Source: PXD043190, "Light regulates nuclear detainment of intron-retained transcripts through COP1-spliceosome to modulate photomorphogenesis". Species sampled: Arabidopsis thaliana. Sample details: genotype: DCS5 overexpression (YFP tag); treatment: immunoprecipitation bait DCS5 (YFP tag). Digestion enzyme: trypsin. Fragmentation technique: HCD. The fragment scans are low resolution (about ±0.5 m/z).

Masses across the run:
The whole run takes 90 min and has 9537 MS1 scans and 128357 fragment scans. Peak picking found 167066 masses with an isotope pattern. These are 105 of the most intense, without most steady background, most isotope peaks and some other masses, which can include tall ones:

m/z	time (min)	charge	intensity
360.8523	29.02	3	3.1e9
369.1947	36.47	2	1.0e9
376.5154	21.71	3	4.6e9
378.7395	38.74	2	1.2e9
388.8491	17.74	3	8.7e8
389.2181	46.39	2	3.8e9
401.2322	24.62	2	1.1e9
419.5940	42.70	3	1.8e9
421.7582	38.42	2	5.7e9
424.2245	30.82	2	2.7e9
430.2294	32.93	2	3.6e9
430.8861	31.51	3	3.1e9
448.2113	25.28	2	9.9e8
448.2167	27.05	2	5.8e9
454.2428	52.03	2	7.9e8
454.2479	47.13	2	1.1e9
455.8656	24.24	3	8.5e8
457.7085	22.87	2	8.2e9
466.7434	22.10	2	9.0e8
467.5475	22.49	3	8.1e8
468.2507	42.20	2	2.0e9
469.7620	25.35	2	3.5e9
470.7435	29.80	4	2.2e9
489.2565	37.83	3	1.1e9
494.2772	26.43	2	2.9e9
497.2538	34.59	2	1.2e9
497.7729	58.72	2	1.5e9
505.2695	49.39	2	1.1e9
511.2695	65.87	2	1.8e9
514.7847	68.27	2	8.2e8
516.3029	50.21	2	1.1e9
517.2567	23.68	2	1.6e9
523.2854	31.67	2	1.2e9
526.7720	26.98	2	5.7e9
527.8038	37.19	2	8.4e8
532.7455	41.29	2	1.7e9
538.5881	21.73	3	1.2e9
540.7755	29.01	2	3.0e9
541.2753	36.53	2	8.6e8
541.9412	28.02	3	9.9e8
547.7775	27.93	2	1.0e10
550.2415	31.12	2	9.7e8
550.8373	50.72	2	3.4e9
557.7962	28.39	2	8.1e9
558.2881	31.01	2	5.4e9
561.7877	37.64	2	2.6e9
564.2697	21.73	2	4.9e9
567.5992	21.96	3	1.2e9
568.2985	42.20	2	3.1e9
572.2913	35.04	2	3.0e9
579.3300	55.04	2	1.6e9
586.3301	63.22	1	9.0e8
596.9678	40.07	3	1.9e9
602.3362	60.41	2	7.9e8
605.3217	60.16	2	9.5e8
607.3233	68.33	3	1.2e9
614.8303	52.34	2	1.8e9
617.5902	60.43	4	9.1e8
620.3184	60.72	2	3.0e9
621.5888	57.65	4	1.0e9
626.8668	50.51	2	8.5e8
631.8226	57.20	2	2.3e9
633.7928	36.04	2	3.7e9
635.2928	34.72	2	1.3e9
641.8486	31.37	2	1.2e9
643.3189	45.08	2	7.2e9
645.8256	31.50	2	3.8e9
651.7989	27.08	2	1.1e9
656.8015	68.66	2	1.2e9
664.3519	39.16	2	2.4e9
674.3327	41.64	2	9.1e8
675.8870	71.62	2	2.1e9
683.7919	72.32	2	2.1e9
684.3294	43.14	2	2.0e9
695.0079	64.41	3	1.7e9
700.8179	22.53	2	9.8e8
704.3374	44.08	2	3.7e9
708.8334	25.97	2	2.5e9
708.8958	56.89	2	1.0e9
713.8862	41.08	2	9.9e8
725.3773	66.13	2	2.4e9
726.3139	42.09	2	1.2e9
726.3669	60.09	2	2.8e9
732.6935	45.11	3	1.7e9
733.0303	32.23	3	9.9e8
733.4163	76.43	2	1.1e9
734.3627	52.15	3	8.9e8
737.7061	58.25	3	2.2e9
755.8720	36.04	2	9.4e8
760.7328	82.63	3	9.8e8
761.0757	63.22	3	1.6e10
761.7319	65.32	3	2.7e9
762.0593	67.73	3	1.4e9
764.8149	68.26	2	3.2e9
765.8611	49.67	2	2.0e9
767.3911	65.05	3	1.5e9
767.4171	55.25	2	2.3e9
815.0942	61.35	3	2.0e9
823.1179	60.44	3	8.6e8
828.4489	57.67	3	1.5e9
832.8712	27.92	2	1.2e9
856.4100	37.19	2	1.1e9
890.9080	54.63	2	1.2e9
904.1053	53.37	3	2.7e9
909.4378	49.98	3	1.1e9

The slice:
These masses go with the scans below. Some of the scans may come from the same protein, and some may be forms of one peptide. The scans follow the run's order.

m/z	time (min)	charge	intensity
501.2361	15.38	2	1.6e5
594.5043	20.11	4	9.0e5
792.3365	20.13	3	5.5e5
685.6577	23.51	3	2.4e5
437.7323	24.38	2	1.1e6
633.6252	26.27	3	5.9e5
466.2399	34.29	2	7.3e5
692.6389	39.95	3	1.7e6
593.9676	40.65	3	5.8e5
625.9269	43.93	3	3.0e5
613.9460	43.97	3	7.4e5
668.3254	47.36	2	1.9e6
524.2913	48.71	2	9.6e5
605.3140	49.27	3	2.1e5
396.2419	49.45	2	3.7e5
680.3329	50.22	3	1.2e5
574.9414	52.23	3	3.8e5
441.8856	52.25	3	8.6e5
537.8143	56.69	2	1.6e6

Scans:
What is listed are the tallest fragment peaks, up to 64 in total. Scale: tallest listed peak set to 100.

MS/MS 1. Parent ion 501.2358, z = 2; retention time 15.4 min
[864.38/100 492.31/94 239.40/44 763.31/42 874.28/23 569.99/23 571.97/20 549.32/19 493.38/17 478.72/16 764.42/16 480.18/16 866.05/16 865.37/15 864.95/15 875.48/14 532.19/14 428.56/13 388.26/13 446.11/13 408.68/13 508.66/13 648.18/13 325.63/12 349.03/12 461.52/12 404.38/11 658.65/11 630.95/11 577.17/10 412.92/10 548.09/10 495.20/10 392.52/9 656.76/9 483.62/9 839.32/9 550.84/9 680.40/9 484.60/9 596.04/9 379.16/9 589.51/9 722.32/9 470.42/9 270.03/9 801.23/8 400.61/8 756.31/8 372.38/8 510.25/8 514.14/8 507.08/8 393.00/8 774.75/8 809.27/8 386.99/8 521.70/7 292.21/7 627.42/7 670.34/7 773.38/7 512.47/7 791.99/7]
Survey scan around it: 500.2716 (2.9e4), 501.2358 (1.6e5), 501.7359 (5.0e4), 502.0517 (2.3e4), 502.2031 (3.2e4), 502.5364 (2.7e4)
What each peak is: 349.03 = y_3 +SSR | 549.32 = y_5 +AE | 648.18 = y_6 +V | 763.31 = y_7 +D | 864.38 = y_8 +T | 722.32 = b_7-H2O | 809.27 = b_8-H2O | 239.40 = y_4^2 or b_2 | 492.31 = p-H2O^2 | 764.42 = y_7+i
Proposed peptide: HTDVAESSR
Posterior probability: 0.99
Runners-up: -

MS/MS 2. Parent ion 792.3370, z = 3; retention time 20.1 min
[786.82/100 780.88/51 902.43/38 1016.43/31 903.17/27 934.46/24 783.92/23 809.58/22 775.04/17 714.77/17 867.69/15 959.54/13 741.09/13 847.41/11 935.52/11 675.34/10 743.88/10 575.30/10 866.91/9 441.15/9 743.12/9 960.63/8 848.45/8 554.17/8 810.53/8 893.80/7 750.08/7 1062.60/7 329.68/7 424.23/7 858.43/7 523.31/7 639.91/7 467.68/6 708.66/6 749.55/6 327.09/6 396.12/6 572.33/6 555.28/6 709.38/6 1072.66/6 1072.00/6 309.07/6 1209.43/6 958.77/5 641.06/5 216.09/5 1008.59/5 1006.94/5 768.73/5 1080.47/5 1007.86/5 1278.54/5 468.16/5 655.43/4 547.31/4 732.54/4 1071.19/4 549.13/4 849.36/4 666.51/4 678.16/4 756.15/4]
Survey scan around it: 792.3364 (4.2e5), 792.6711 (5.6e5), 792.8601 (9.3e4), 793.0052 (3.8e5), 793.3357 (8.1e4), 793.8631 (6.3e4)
What each peak is: 547.31 = y_4 | 675.34 = y_5 +Q | 847.41 = y_7 +GD | 424.23 = y_7^2 | 934.46 = y_8 +S | 467.68 = y_8^2 | 1062.60 = y_9 +Q | 575.30 = y_10^2 +S | 1278.54 = y_11 +E | 741.09 = y_13^2 +SD | 809.58 = y_14^2 +H | 866.91 = y_15^2 +D | 902.43 = y_16^2 +A | 1016.43 = y_18^2 +NL | 572.33 = b_5 | 327.09 = b_3-H2O | 441.15 = b_4-H2O | 848.45 = y_7+i | 935.52 = y_8+i
Proposed peptide: ESQNLADHSDESQSGDQEKDR
Posterior probability: 0.99
Runners-up: -

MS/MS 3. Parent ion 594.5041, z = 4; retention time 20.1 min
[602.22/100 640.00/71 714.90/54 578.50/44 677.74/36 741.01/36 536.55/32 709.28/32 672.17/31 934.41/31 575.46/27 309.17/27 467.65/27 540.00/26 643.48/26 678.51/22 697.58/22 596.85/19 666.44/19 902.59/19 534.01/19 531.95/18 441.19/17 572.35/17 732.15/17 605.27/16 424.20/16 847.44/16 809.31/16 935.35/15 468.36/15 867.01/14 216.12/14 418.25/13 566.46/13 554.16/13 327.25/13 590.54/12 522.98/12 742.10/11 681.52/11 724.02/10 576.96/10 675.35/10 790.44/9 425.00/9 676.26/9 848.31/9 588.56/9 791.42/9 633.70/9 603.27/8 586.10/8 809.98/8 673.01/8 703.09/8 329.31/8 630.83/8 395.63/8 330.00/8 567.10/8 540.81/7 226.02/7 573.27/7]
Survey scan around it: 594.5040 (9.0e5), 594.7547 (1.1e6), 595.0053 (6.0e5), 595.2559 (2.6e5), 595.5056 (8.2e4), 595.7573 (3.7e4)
Same neutral mass as scan 2, at another charge and at about the same time. Recurring here: scan 2's y_5, y_7, y_8, y_10^2, y_13^2, y_14^2, y_15^2 and y_16^2.
What each peak is: 418.25 = y_3 +KDR | 675.35 = y_5 +QE | 790.44 = y_6 +D | 395.63 = y_6^2 | 847.44 = y_7 +G | 934.41 = y_8 +S | 531.95 = y_9^2 +Q | 575.46 = y_10^2 +S | 640.00 = y_11^2 +E | 697.58 = y_12^2 +D | 741.01 = y_13^2 +S | 809.31 = y_14^2 +H | 867.01 = y_15^2 +D | 578.50 = y_15^3 | 902.59 = y_16^2 +A | 602.22 = y_16^3 | 677.74 = y_18^3 +NL | 572.35 = b_5 | 643.48 = b_6 +A | 327.25 = b_3-H2O | 441.19 = b_4-H2O | 573.27 = b_5+i | 848.31 = y_7+i | 935.35 = y_8+i
Proposed peptide: ESQNLADHSDESQSGDQEKDR
Posterior probability: 0.99
Runners-up: -

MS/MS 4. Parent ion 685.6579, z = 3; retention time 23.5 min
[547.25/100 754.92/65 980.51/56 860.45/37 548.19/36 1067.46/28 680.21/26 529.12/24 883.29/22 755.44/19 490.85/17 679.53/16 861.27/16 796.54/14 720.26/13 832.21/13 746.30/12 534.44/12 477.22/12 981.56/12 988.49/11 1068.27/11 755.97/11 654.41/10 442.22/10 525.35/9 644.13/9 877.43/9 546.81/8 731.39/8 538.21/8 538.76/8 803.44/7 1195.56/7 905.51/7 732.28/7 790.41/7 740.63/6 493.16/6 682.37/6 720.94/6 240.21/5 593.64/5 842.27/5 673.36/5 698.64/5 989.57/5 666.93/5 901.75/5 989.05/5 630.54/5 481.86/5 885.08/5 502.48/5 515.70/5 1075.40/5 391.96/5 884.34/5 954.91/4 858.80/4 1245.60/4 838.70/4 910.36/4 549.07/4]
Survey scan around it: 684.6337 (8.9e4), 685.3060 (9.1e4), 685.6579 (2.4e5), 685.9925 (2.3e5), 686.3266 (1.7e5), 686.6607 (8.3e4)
What each peak is: 477.22 = y_5 | 720.26 = y_7 +NE | 883.29 = y_8 +Y | 980.51 = y_9 +P | 490.85 = y_9^2 | 1067.46 = y_10 +S | 534.44 = y_10^2 | 1195.56 = y_11 +K | 754.92 = y_14^2 +PSE | 547.25 = b_5 | 644.13 = b_6 +P | 731.39 = b_7 +S | 860.45 = b_8 +E | 988.49 = b_9 +K | 1075.40 = b_10 +S | 538.21 = b_10^2 | 905.51 = b_17^2 | 954.91 = b_18^2 +V | 525.35 = y_10-H2O^2 | 842.27 = b_8-H2O | 442.22 = y_8^2 or y_12^3 | 529.12 = b_5-H2O or b_10-H2O^2 | 746.30 = y_14-NH3^2 or y_14-H2O^2 | 548.19 = b_5+i | 861.27 = b_8+i | 884.34 = y_8+i | 981.56 = y_9+i | 1068.27 = y_10+i
Proposed peptide: RSSTDPSEKSPYNESGSVK
Posterior probability: 0.99
Runners-up: -

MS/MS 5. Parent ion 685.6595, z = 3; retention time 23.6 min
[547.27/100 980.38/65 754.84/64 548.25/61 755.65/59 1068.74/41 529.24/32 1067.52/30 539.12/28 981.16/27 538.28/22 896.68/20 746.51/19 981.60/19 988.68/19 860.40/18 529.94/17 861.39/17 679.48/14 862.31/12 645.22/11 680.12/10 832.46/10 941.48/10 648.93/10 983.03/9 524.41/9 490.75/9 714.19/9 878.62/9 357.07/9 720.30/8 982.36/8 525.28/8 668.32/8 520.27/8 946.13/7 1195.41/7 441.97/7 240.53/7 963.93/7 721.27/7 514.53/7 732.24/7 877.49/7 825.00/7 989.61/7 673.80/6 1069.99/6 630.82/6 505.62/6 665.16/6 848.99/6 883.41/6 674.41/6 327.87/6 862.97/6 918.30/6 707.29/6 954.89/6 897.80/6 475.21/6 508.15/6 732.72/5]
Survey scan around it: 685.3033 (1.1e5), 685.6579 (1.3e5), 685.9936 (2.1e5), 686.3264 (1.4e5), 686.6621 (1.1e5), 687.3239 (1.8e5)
Same precursor as scan 4 and at about the same time. The peaks in common include scan 4's b_10^2, b_18^2, y_7, y_8, y_9, y_9^2, y_10 and y_14^2.
What each peak is: 720.30 = y_7 | 883.41 = y_8 +Y | 980.38 = y_9 +P | 490.75 = y_9^2 | 1067.52 = y_10 +S | 754.84 = y_14^2 | 862.97 = y_16^2 +TD | 547.27 = b_5 | 860.40 = b_8 +PSE | 538.28 = b_10^2 +KS | 668.32 = b_12^2 +PY | 954.89 = b_18^2 | 946.13 = b_18-H2O^2 | 529.24 = b_5-H2O or b_10-H2O^2
Proposed peptide: RSSTDPSEKSPYNESGSVK
Posterior probability: 0.99
Runners-up: -

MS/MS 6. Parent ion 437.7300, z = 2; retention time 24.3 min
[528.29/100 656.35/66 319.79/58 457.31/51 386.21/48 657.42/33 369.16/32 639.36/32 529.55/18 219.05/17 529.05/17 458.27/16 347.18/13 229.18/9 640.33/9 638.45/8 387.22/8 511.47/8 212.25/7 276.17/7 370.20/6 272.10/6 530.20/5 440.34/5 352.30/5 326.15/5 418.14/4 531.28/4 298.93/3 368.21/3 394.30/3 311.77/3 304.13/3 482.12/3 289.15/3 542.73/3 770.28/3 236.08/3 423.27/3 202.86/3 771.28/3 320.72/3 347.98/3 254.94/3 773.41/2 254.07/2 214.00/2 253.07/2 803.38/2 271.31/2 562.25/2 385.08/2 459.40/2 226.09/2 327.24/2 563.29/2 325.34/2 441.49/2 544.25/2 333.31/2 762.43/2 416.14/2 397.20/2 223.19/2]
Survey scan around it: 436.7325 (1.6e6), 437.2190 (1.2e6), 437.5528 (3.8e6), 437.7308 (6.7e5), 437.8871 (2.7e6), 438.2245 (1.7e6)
What each peak is: 289.15 = y_2 +NR | 386.21 = y_3 +P | 457.31 = y_4 +A | 229.18 = y_4^2 | 528.29 = y_5 +A | 656.35 = y_6 +Q | 803.38 = y_7 +F | 219.05 = b_2 +AF | 347.18 = b_3 +Q | 418.14 = b_4 +A | 272.10 = y_2-NH3 | 368.21 = y_3-H2O | 369.16 = y_3-NH3 | 639.36 = y_6-NH3 | 370.20 = y_3-NH3+i | 387.22 = y_3+i | 458.27 = y_4+i | 640.33 = y_6-NH3+i | 657.42 = y_6+i
Proposed peptide: AFQAAPNR
Posterior probability: 0.99
Runners-up: -

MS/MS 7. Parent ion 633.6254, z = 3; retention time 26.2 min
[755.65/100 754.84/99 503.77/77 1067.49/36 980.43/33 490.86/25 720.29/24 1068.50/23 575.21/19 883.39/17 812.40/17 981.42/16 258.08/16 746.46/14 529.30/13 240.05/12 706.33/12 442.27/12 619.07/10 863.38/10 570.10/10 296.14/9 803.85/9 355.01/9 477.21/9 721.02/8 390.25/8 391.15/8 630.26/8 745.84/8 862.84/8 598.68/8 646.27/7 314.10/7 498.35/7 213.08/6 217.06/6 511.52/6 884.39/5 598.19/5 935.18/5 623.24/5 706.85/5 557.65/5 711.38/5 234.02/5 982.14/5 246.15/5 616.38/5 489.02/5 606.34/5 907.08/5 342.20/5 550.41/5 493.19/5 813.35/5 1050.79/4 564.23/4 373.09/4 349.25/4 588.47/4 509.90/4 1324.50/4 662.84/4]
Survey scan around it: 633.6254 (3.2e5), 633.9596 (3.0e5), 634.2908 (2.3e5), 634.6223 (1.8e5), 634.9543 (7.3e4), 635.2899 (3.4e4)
Against scan 4, this peptide measures about 156.10 Da lighter. The peaks in common include that scan's y_5, y_7, y_8, y_9, y_9^2, y_10 and y_14^2. Moved by the same mass: scan 4's b_7 to 575.21 (b_6 here).
What each peak is: 246.15 = y_2 +VK | 390.25 = y_4 +GS | 477.21 = y_5 +S | 606.34 = y_6 +E | 720.29 = y_7 +N | 883.39 = y_8 +Y | 980.43 = y_9 +P | 490.86 = y_9^2 | 1067.49 = y_10 +S | 598.19 = y_11^2 +K | 1324.50 = y_12 +E | 662.84 = y_12^2 | 706.33 = y_13^2 +S | 754.84 = y_14^2 +P | 503.77 = y_14^3 | 812.40 = y_15^2 +D | 863.38 = y_16^2 +T | 575.21 = b_6 | 755.65 = b_14^2 | 745.84 = y_14-H2O^2 | 258.08 = b_3-H2O | 442.27 = y_8^2 or y_12^3 | 746.46 = b_14-H2O^2 or y_14-NH3^2 | 803.85 = y_15-NH3^2 or y_15-H2O^2 | 884.39 = y_8+i | 981.42 = y_9+i | 1068.50 = y_10+i
Proposed peptide: SSTDPSEKSPYNESGSVK
Posterior probability: 0.99
Runners-up: -

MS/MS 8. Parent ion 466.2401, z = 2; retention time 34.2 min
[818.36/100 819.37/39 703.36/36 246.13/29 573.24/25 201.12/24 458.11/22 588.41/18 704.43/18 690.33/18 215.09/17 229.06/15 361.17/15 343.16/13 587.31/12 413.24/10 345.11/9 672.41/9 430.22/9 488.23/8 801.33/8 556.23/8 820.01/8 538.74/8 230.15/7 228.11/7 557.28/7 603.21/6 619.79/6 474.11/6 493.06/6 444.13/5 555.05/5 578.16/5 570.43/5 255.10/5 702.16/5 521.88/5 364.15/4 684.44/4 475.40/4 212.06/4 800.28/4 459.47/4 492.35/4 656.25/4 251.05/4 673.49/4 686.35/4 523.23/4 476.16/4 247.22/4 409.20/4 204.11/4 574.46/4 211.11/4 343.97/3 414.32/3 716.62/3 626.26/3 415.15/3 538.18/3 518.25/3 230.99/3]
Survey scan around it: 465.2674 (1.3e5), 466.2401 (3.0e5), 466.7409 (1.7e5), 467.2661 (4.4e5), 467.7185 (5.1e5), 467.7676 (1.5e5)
What each peak is: 246.13 = y_2 +VK | 361.17 = y_3 +D | 588.41 = y_5 +NL | 703.36 = y_6 +D | 818.36 = y_7 +D | 229.06 = b_2 +ID | 458.11 = b_4 +DN | 228.11 = y_2-H2O | 800.28 = y_7-H2O | 801.33 = y_7-NH3 | 211.11 = b_2-H2O | 201.12 = a_2 | 343.16 = y_3-H2O or y_6-H2O^2 | 704.43 = y_6+i | 819.37 = y_7+i
Proposed peptide: IDDNLDVK
Posterior probability: 0.99
Runners-up: -

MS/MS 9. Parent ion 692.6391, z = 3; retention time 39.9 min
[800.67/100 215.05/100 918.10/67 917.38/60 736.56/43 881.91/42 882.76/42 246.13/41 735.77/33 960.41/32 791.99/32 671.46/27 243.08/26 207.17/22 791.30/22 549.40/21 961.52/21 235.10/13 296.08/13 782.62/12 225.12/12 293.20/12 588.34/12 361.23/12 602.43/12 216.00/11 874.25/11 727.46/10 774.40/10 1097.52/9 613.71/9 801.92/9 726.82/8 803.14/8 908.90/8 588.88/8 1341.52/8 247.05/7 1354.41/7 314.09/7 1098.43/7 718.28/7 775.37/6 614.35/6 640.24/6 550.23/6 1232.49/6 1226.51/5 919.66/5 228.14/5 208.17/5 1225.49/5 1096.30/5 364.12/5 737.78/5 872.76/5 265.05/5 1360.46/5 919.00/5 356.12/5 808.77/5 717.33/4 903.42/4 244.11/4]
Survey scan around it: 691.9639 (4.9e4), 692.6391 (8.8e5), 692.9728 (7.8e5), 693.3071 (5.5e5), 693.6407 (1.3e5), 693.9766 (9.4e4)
What each peak is: 246.13 = y_2 +VK | 361.23 = y_3 +D | 602.43 = y_5 +QL | 774.40 = y_7 +GD | 903.42 = y_8 +E | 960.41 = y_9 +G | 1097.52 = y_10 +H | 549.40 = y_10^2 | 1226.51 = y_11 +E | 613.71 = y_11^2 | 735.77 = y_13^2 +ED | 800.67 = y_14^2 +E | 881.91 = y_15^2 +Y | 917.38 = y_16^2 +A | 243.08 = b_2 +EI | 314.09 = b_3 +A | 801.92 = b_14^2 | 228.14 = y_2-H2O | 726.82 = y_13-H2O^2 | 791.30 = y_14-H2O^2 | 225.12 = b_2-H2O | 296.08 = b_3-H2O | 215.05 = a_2 | 588.34 = b_5-H2O or y_15^3 | 671.46 = y_12^2 or b_12-H2O^2 | 775.37 = y_7+i | 961.52 = y_9+i
Proposed peptide: EIAYEEDEHGEGDQLDVK
Posterior probability: 0.99
Runners-up: -

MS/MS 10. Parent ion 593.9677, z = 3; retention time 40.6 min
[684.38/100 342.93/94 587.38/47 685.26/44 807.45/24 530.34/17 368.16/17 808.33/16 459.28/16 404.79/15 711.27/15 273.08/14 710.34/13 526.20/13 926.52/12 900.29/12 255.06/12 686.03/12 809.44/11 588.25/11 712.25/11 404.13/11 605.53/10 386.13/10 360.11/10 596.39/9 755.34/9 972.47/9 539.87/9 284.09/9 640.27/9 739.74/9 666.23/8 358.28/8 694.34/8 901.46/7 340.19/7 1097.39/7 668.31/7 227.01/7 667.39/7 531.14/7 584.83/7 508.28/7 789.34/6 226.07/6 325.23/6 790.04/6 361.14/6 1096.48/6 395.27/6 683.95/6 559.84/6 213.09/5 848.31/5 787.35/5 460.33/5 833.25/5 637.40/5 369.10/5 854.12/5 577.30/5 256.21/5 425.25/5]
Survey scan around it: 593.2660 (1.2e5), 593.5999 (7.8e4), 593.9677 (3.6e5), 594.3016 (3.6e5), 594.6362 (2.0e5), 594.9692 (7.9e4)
What each peak is: 668.31 = y_6 | 1096.48 = y_10 | 605.53 = y_11^2 +L | 404.13 = y_11^3 | 358.28 = b_3 +HYG | 684.38 = b_6 +GRL | 342.93 = b_6^2 | 900.29 = b_8 +ES | 508.28 = b_9^2 +D | 710.34 = b_13^2 | 539.87 = y_10-H2O^2 | 596.39 = y_11-H2O^2 | 340.19 = b_3-H2O | 666.23 = b_6-H2O | 273.08 = a_2 | 685.26 = b_6+i | 901.46 = b_8+i
Proposed peptide: HYGGRLESDPHGLSVR
Posterior probability: 0.50
Runners-up: -

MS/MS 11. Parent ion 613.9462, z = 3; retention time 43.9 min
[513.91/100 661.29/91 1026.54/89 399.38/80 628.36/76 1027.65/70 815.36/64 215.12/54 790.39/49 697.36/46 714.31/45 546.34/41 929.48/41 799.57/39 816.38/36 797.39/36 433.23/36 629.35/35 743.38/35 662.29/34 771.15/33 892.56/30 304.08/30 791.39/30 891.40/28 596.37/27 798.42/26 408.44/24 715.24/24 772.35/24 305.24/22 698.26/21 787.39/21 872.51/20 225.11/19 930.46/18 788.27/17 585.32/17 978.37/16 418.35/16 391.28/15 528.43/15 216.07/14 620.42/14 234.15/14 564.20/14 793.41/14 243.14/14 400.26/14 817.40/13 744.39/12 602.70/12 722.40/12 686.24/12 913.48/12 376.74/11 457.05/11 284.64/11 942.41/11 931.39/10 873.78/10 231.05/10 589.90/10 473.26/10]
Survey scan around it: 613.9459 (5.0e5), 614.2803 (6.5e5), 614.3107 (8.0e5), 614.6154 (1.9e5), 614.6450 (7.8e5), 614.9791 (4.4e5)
What each peak is: 304.08 = y_2 +ER | 433.23 = y_3 +E | 546.34 = y_4 +L | 661.29 = y_5 +D | 790.39 = y_6 +E | 891.40 = y_7 +T | 978.37 = y_8 +S | 771.15 = y_13^2 | 799.57 = y_14^2 +G | 243.14 = b_2 +EL | 225.11 = b_2-H2O | 697.36 = b_7-H2O | 215.12 = a_2 | 662.29 = y_5+i | 698.26 = b_7-H2O+i | 791.39 = y_6+i
Proposed peptide: ELGGKDDFSTEDLEER
Posterior probability: 0.99
Runners-up: -

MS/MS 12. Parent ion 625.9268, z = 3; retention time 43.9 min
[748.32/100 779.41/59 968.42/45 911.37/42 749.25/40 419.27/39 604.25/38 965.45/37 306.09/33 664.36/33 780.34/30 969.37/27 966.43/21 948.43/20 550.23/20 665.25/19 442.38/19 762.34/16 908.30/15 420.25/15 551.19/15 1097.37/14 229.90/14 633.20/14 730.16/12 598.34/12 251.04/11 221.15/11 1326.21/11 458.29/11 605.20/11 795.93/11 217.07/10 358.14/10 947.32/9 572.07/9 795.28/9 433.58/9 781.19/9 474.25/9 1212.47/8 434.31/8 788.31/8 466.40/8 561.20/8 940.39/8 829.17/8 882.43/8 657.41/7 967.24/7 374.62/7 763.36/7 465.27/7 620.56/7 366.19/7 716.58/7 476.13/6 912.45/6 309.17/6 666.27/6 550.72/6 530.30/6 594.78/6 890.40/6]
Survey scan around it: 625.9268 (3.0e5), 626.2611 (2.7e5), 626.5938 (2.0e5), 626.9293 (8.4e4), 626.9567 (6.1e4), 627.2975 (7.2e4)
What each peak is: 306.09 = y_2 +MR | 419.27 = y_3 +L | 550.23 = y_4 +M | 664.36 = y_5 +N | 779.41 = y_6 +D | 908.30 = y_7 +E | 965.45 = y_8 +G | 633.20 = b_5 | 748.32 = b_6 +D | 374.62 = b_6^2 | 911.37 = b_7 +Y | 968.42 = b_8 +G | 1097.37 = b_9 +E | 1212.47 = b_10 +D | 762.34 = y_6-NH3 | 890.40 = y_7-H2O | 948.43 = y_8-NH3 | 474.25 = y_8-H2O^2 | 358.14 = b_3-NH3 | 420.25 = y_3+i | 749.25 = b_6+i | 763.36 = y_6-NH3+i | 780.34 = y_6+i | 912.45 = b_7+i | 966.43 = y_8+i | 969.37 = b_8+i
Proposed peptide: SMREEDYGEDNMLMR
Posterior probability: 0.99
Runners-up: -

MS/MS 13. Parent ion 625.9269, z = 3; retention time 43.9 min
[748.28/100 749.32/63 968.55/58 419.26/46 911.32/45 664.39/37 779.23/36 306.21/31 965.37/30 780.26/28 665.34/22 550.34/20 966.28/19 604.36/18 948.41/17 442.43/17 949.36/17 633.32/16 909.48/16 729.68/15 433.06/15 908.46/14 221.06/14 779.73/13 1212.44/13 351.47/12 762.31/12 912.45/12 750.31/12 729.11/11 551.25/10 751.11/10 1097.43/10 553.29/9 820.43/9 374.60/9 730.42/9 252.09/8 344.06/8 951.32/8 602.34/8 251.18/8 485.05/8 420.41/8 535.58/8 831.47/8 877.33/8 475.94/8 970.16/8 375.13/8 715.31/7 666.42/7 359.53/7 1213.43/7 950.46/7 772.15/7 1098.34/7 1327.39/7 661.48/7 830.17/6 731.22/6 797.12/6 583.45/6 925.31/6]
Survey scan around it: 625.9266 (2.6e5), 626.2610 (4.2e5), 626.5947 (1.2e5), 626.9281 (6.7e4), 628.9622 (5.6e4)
Same precursor as scan 12 and at about the same time. The peaks in common include scan 12's b_10, y_2, y_3, y_4, y_5, y_6, y_7 and y_8.
What each peak is: 306.21 = y_2 +MR | 419.26 = y_3 +L | 550.34 = y_4 +M | 664.39 = y_5 +N | 779.23 = y_6 +D | 908.46 = y_7 +E | 965.37 = y_8 +G | 553.29 = y_13^3 | 375.13 = b_3 +SMR | 633.32 = b_5 +EE | 748.28 = b_6 +D | 374.60 = b_6^2 | 911.32 = b_7 +Y | 968.55 = b_8 +G | 485.05 = b_8^2 | 1097.43 = b_9 +E | 1212.44 = b_10 +D | 729.68 = b_12^2 +NM | 762.31 = y_6-NH3 | 948.41 = y_8-NH3 | 820.43 = y_13-H2O^2 | 730.42 = b_6-H2O | 475.94 = b_8-H2O^2 | 420.41 = y_3+i | 749.32 = b_6+i | 912.45 = b_7+i | 966.28 = y_8+i | 1098.34 = b_9+i | 1213.43 = b_10+i
Proposed peptide: SMREEDYGEDNMLMR
Posterior probability: 0.99
Runners-up: -

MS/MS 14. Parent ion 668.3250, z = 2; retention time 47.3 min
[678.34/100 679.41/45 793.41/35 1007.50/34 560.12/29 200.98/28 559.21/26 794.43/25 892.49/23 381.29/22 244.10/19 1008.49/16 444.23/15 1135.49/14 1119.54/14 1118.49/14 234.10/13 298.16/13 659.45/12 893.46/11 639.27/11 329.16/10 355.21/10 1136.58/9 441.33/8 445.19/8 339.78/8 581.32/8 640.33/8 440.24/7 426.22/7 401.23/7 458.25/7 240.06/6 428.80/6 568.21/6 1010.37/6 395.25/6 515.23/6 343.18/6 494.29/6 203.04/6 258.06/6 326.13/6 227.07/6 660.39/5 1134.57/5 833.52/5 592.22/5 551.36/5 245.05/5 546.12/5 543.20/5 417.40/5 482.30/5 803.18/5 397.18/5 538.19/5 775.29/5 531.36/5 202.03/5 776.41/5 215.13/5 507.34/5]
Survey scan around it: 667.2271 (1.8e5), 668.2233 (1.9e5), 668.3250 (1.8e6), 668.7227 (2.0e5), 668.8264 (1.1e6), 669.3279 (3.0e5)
What each peak is: 234.10 = y_2 +SK | 381.29 = y_3 +F | 494.29 = y_4 +L | 581.32 = y_5 +S | 678.34 = y_6 +P | 339.78 = y_6^2 | 793.41 = y_7 +D | 397.18 = y_7^2 | 892.49 = y_8 +V | 1007.50 = y_9 +D | 1135.49 = y_10 +Q | 200.98 = b_2 +AE | 329.16 = b_3 +Q | 444.23 = b_4 +D | 543.20 = b_5 +V | 1118.49 = y_10-NH3 | 426.22 = b_4-H2O | 515.23 = a_5 | 659.45 = p-H2O^2 | 679.41 = y_6+i | 893.46 = y_8+i | 1008.49 = y_9+i | 1136.58 = y_10+i
Proposed peptide: AEQDVDPSLFSK
Posterior probability: 0.99
Runners-up: -

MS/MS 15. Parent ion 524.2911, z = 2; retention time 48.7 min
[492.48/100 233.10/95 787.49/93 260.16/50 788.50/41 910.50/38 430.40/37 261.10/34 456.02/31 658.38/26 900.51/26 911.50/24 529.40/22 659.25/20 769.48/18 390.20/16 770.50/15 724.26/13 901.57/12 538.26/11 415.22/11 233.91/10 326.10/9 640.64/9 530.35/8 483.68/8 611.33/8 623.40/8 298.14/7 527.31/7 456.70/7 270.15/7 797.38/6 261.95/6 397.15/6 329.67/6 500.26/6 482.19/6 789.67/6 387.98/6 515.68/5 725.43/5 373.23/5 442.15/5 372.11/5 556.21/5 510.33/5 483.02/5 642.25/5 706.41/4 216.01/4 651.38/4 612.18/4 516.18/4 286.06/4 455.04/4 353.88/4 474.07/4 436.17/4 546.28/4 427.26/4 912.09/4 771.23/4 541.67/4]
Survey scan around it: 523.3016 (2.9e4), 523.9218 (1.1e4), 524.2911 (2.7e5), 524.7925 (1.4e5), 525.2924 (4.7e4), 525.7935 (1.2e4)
What each peak is: 260.16 = y_2 +LK | 373.23 = y_3 +I | 430.40 = y_4 +G | 529.40 = y_5 +V | 658.38 = y_6 +E | 787.49 = y_7 +E | 900.51 = y_8 +L | 390.20 = b_3 +M[Oxidation]LE | 769.48 = y_7-H2O | 372.11 = b_3-H2O | 233.10 = a_2 | 530.35 = y_5+i
Proposed peptide: M[Oxidation]LEEVGILK
Posterior probability: 0.99
Runners-up: -

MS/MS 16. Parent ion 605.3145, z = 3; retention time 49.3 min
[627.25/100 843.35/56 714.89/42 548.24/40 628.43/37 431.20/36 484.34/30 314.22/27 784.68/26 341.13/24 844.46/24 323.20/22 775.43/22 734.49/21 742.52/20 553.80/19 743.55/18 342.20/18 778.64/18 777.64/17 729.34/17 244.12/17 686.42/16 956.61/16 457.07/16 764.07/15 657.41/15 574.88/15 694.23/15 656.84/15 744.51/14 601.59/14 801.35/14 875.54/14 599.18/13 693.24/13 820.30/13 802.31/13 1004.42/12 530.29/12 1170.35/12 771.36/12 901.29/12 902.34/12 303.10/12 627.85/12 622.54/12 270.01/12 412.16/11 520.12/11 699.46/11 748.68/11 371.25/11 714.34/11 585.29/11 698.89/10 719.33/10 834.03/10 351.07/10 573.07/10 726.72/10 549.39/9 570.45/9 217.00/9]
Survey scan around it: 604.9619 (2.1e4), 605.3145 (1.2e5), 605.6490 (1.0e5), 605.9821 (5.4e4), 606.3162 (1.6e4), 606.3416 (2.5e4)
What each peak is: 303.10 = y_2 +QR | 431.20 = y_3 +Q | 530.29 = y_4 +V | 627.25 = y_5 +P | 314.22 = y_5^2 | 742.52 = y_6 +D | 843.35 = y_7 +T | 956.61 = y_8 +I | 656.84 = y_11^2 +IDK | 714.34 = y_12^2 +D | 764.07 = y_13^2 +V | 820.30 = b_15^2 | 270.01 = b_3-H2O | 844.46 = y_7+i
Proposed peptide: EGTVDIDKITDPVQQR
Posterior probability: 0.99
Runners-up: -

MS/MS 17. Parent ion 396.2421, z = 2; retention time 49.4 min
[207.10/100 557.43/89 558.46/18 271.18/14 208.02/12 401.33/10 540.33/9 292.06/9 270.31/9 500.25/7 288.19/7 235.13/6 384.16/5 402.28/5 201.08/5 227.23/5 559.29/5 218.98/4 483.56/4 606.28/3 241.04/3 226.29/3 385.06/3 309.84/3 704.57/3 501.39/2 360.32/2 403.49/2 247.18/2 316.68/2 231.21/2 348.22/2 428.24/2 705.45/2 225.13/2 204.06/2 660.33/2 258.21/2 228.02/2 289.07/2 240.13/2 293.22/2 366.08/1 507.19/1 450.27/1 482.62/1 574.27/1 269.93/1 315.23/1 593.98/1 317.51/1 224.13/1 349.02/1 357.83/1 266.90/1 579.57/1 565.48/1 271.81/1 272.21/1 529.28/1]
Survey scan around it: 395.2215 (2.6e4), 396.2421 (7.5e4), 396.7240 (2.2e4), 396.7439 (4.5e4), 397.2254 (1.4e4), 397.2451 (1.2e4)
What each peak is: 288.19 = y_2 +IR | 401.33 = y_3 +I | 557.43 = y_5 +GV | 704.57 = y_6 +F | 235.13 = b_2 +SF | 292.06 = b_3 +G | 270.31 = y_2-H2O | 271.18 = y_2-NH3 | 540.33 = y_5-NH3 | 207.10 = a_2 | 558.46 = y_5+i
Proposed peptide: SFGVIIR
Posterior probability: 0.98
Runners-up: -

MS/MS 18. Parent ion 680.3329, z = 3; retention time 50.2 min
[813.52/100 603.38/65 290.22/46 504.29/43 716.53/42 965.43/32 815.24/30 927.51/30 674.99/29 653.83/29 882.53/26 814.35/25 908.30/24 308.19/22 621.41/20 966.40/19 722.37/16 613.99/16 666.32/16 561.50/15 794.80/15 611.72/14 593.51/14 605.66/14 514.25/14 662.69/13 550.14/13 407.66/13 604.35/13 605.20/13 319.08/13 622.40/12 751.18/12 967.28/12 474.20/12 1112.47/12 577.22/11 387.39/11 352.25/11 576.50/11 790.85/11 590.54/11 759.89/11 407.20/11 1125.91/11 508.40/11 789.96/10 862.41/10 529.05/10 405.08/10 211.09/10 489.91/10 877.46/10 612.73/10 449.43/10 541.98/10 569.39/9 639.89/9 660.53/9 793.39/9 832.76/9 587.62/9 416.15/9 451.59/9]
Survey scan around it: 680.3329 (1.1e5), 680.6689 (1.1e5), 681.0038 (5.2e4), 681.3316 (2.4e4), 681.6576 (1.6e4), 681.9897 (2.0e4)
What each peak is: 290.22 = y_2 +DR | 405.08 = y_3 +D | 504.29 = y_4 +V | 603.38 = y_5 +V | 716.53 = y_6 +L | 813.52 = y_7 +P | 927.51 = y_8 +N | 308.19 = b_3 +GIH | 621.41 = b_6 +ELA | 722.37 = b_7 +T | 965.43 = b_10 +ADG | 1112.47 = b_11 +M[Oxidation] | 613.99 = b_12^2 +N | 662.69 = b_13^2 +P | 604.35 = y_5+i | 814.35 = y_7+i | 966.40 = b_10+i
Proposed peptide: GIHELATADGM[Oxidation]NPLVVDDR
Posterior probability: 0.99
Runners-up: -

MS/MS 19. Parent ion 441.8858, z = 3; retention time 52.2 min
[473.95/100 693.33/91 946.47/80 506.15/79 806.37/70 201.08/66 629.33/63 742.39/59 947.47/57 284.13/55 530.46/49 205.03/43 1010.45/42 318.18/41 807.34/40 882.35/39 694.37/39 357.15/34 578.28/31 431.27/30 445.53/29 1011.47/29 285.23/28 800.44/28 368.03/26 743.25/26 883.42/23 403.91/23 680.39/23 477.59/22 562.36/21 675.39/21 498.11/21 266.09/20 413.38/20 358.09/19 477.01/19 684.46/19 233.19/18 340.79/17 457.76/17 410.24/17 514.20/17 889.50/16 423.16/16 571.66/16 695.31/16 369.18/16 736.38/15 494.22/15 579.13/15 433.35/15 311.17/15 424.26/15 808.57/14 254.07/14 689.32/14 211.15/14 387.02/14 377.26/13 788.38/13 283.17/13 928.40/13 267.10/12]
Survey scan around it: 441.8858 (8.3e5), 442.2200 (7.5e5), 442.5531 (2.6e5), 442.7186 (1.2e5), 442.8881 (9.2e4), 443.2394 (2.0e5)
What each peak is: -
Proposed peptide: unassigned

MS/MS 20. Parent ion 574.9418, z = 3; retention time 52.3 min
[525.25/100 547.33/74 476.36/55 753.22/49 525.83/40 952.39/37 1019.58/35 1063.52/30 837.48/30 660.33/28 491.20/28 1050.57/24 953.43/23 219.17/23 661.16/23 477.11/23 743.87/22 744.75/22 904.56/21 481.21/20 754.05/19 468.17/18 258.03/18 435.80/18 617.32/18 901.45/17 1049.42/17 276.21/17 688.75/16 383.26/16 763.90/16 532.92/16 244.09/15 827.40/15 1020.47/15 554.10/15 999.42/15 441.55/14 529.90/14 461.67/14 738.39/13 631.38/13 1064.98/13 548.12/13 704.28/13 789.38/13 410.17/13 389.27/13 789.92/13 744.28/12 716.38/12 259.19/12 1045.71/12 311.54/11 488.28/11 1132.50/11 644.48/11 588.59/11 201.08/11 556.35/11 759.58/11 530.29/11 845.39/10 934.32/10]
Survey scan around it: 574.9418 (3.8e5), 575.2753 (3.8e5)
What each peak is: 276.21 = y_2 +EK | 389.27 = y_3 +L | 476.36 = y_4 +S | 547.33 = y_5 +A | 660.33 = y_6 +I | 904.56 = y_8 +DE | 1019.58 = y_9 +D | 688.75 = y_12^2 +DKI | 753.22 = y_13^2 +E | 219.17 = b_2 +AM[Oxidation] | 410.17 = b_7^2 | 1063.52 = b_9 +DE | 1020.47 = y_9+i
Proposed peptide: AM[Oxidation]EDKIDDEIASLEK
Posterior probability: 0.99
Runners-up: -

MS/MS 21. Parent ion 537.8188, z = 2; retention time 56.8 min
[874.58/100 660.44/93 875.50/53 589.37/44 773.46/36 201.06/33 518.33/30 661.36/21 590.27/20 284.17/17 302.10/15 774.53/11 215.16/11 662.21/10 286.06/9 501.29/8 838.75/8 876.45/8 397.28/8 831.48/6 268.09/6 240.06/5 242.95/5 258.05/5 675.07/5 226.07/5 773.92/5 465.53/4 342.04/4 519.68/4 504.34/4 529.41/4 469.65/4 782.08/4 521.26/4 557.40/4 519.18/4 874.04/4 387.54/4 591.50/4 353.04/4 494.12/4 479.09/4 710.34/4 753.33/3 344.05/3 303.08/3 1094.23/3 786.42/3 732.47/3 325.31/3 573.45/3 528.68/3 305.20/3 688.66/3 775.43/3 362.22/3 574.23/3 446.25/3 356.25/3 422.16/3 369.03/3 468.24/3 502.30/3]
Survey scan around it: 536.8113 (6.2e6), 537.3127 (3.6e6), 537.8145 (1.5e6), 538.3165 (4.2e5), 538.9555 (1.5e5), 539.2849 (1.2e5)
What each peak is: 518.33 = y_4 | 589.37 = y_5 +A | 660.44 = y_6 +A | 773.46 = y_7 +L | 874.58 = y_8 +T | 201.06 = b_2 +TV | 302.10 = b_3 +T | 557.40 = b_6 +LAA | 305.20 = y_2-NH3 | 501.29 = y_4-NH3 | 284.17 = b_3-H2O | 397.28 = b_4-H2O | 468.24 = b_5-H2O | 502.30 = y_4-NH3+i | 519.18 = y_4+i | 590.27 = y_5+i | 661.36 = y_6+i | 875.50 = y_8+i
Proposed peptide: TVTLAAPVFR
Posterior probability: 0.99
Runners-up: -

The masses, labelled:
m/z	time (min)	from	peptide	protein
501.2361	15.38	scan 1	HTDVAESSR	At2g30170
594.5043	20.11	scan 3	ESQNLADHSDESQSGDQEKDR	BCHC2
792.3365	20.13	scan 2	ESQNLADHSDESQSGDQEKDR	BCHC2
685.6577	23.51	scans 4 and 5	RSSTDPSEKSPYNESGSVK	BCHC2
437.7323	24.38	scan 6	AFQAAPNR	BCHC2 (or a close relative)
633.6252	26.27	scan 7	SSTDPSEKSPYNESGSVK	BCHC2
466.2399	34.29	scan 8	IDDNLDVK	At4g08350
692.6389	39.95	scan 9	EIAYEEDEHGEGDQLDVK	BCHC2
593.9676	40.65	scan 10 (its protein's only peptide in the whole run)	HYGGRLESDPHGLSVR (uncertain)	RSA1, if the peptide is right (rests on one peptide)
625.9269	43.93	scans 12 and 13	SMREEDYGEDNMLMR	BCHC2
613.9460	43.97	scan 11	ELGGKDDFSTEDLEER	At2g18990
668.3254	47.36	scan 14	AEQDVDPSLFSK	At2g30170
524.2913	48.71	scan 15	M[Oxidation]LEEVGILK	At2g30170
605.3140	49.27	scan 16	EGTVDIDKITDPVQQR	BCHC2
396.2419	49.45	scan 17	SFGVIIR	At4g08350
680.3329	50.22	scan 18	GIHELATADGM[Oxidation]NPLVVDDR	BCHC2
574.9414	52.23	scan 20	AM[Oxidation]EDKIDDEIASLEK	At2g18990
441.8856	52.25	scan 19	unlabelled	-
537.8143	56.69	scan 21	TVTLAAPVFR	BCHC2

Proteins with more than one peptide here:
- Scans 1, 14 and 15: 3 peptides of Probable protein phosphatase 2C 26 (At2g30170, O64730). These scans cover residues 88-99, 141-149 and 231-239 of its 298 residues.
- Scans 2, 3, 4, 5, 6, 7, 9, 12, 13, 16, 18 and 21: 9 peptides of BEACH domain-containing protein C2 (BCHC2, F4IG73). These scans cover residues 713-722, 1028-1046, 1199-1206, 1647-1661, 1758-1776, 2081-2098, 2190-2210 and 2525-2540 of its 3001 residues. 1 of the peptides could also come from a close relative.
- Scans 8 and 17: 2 peptides of Putative transcription elongation factor SPT5 homolog 1 (At4g08350, Q9STN3). These scans cover residues 552-558 and 1021-1028 of its 1041 residues.
- Scans 11 and 20: 2 peptides of Thioredoxin domain-containing protein 9 homolog (At2g18990, O64628). These scans cover residues 19-33 and 157-172 of its 211 residues.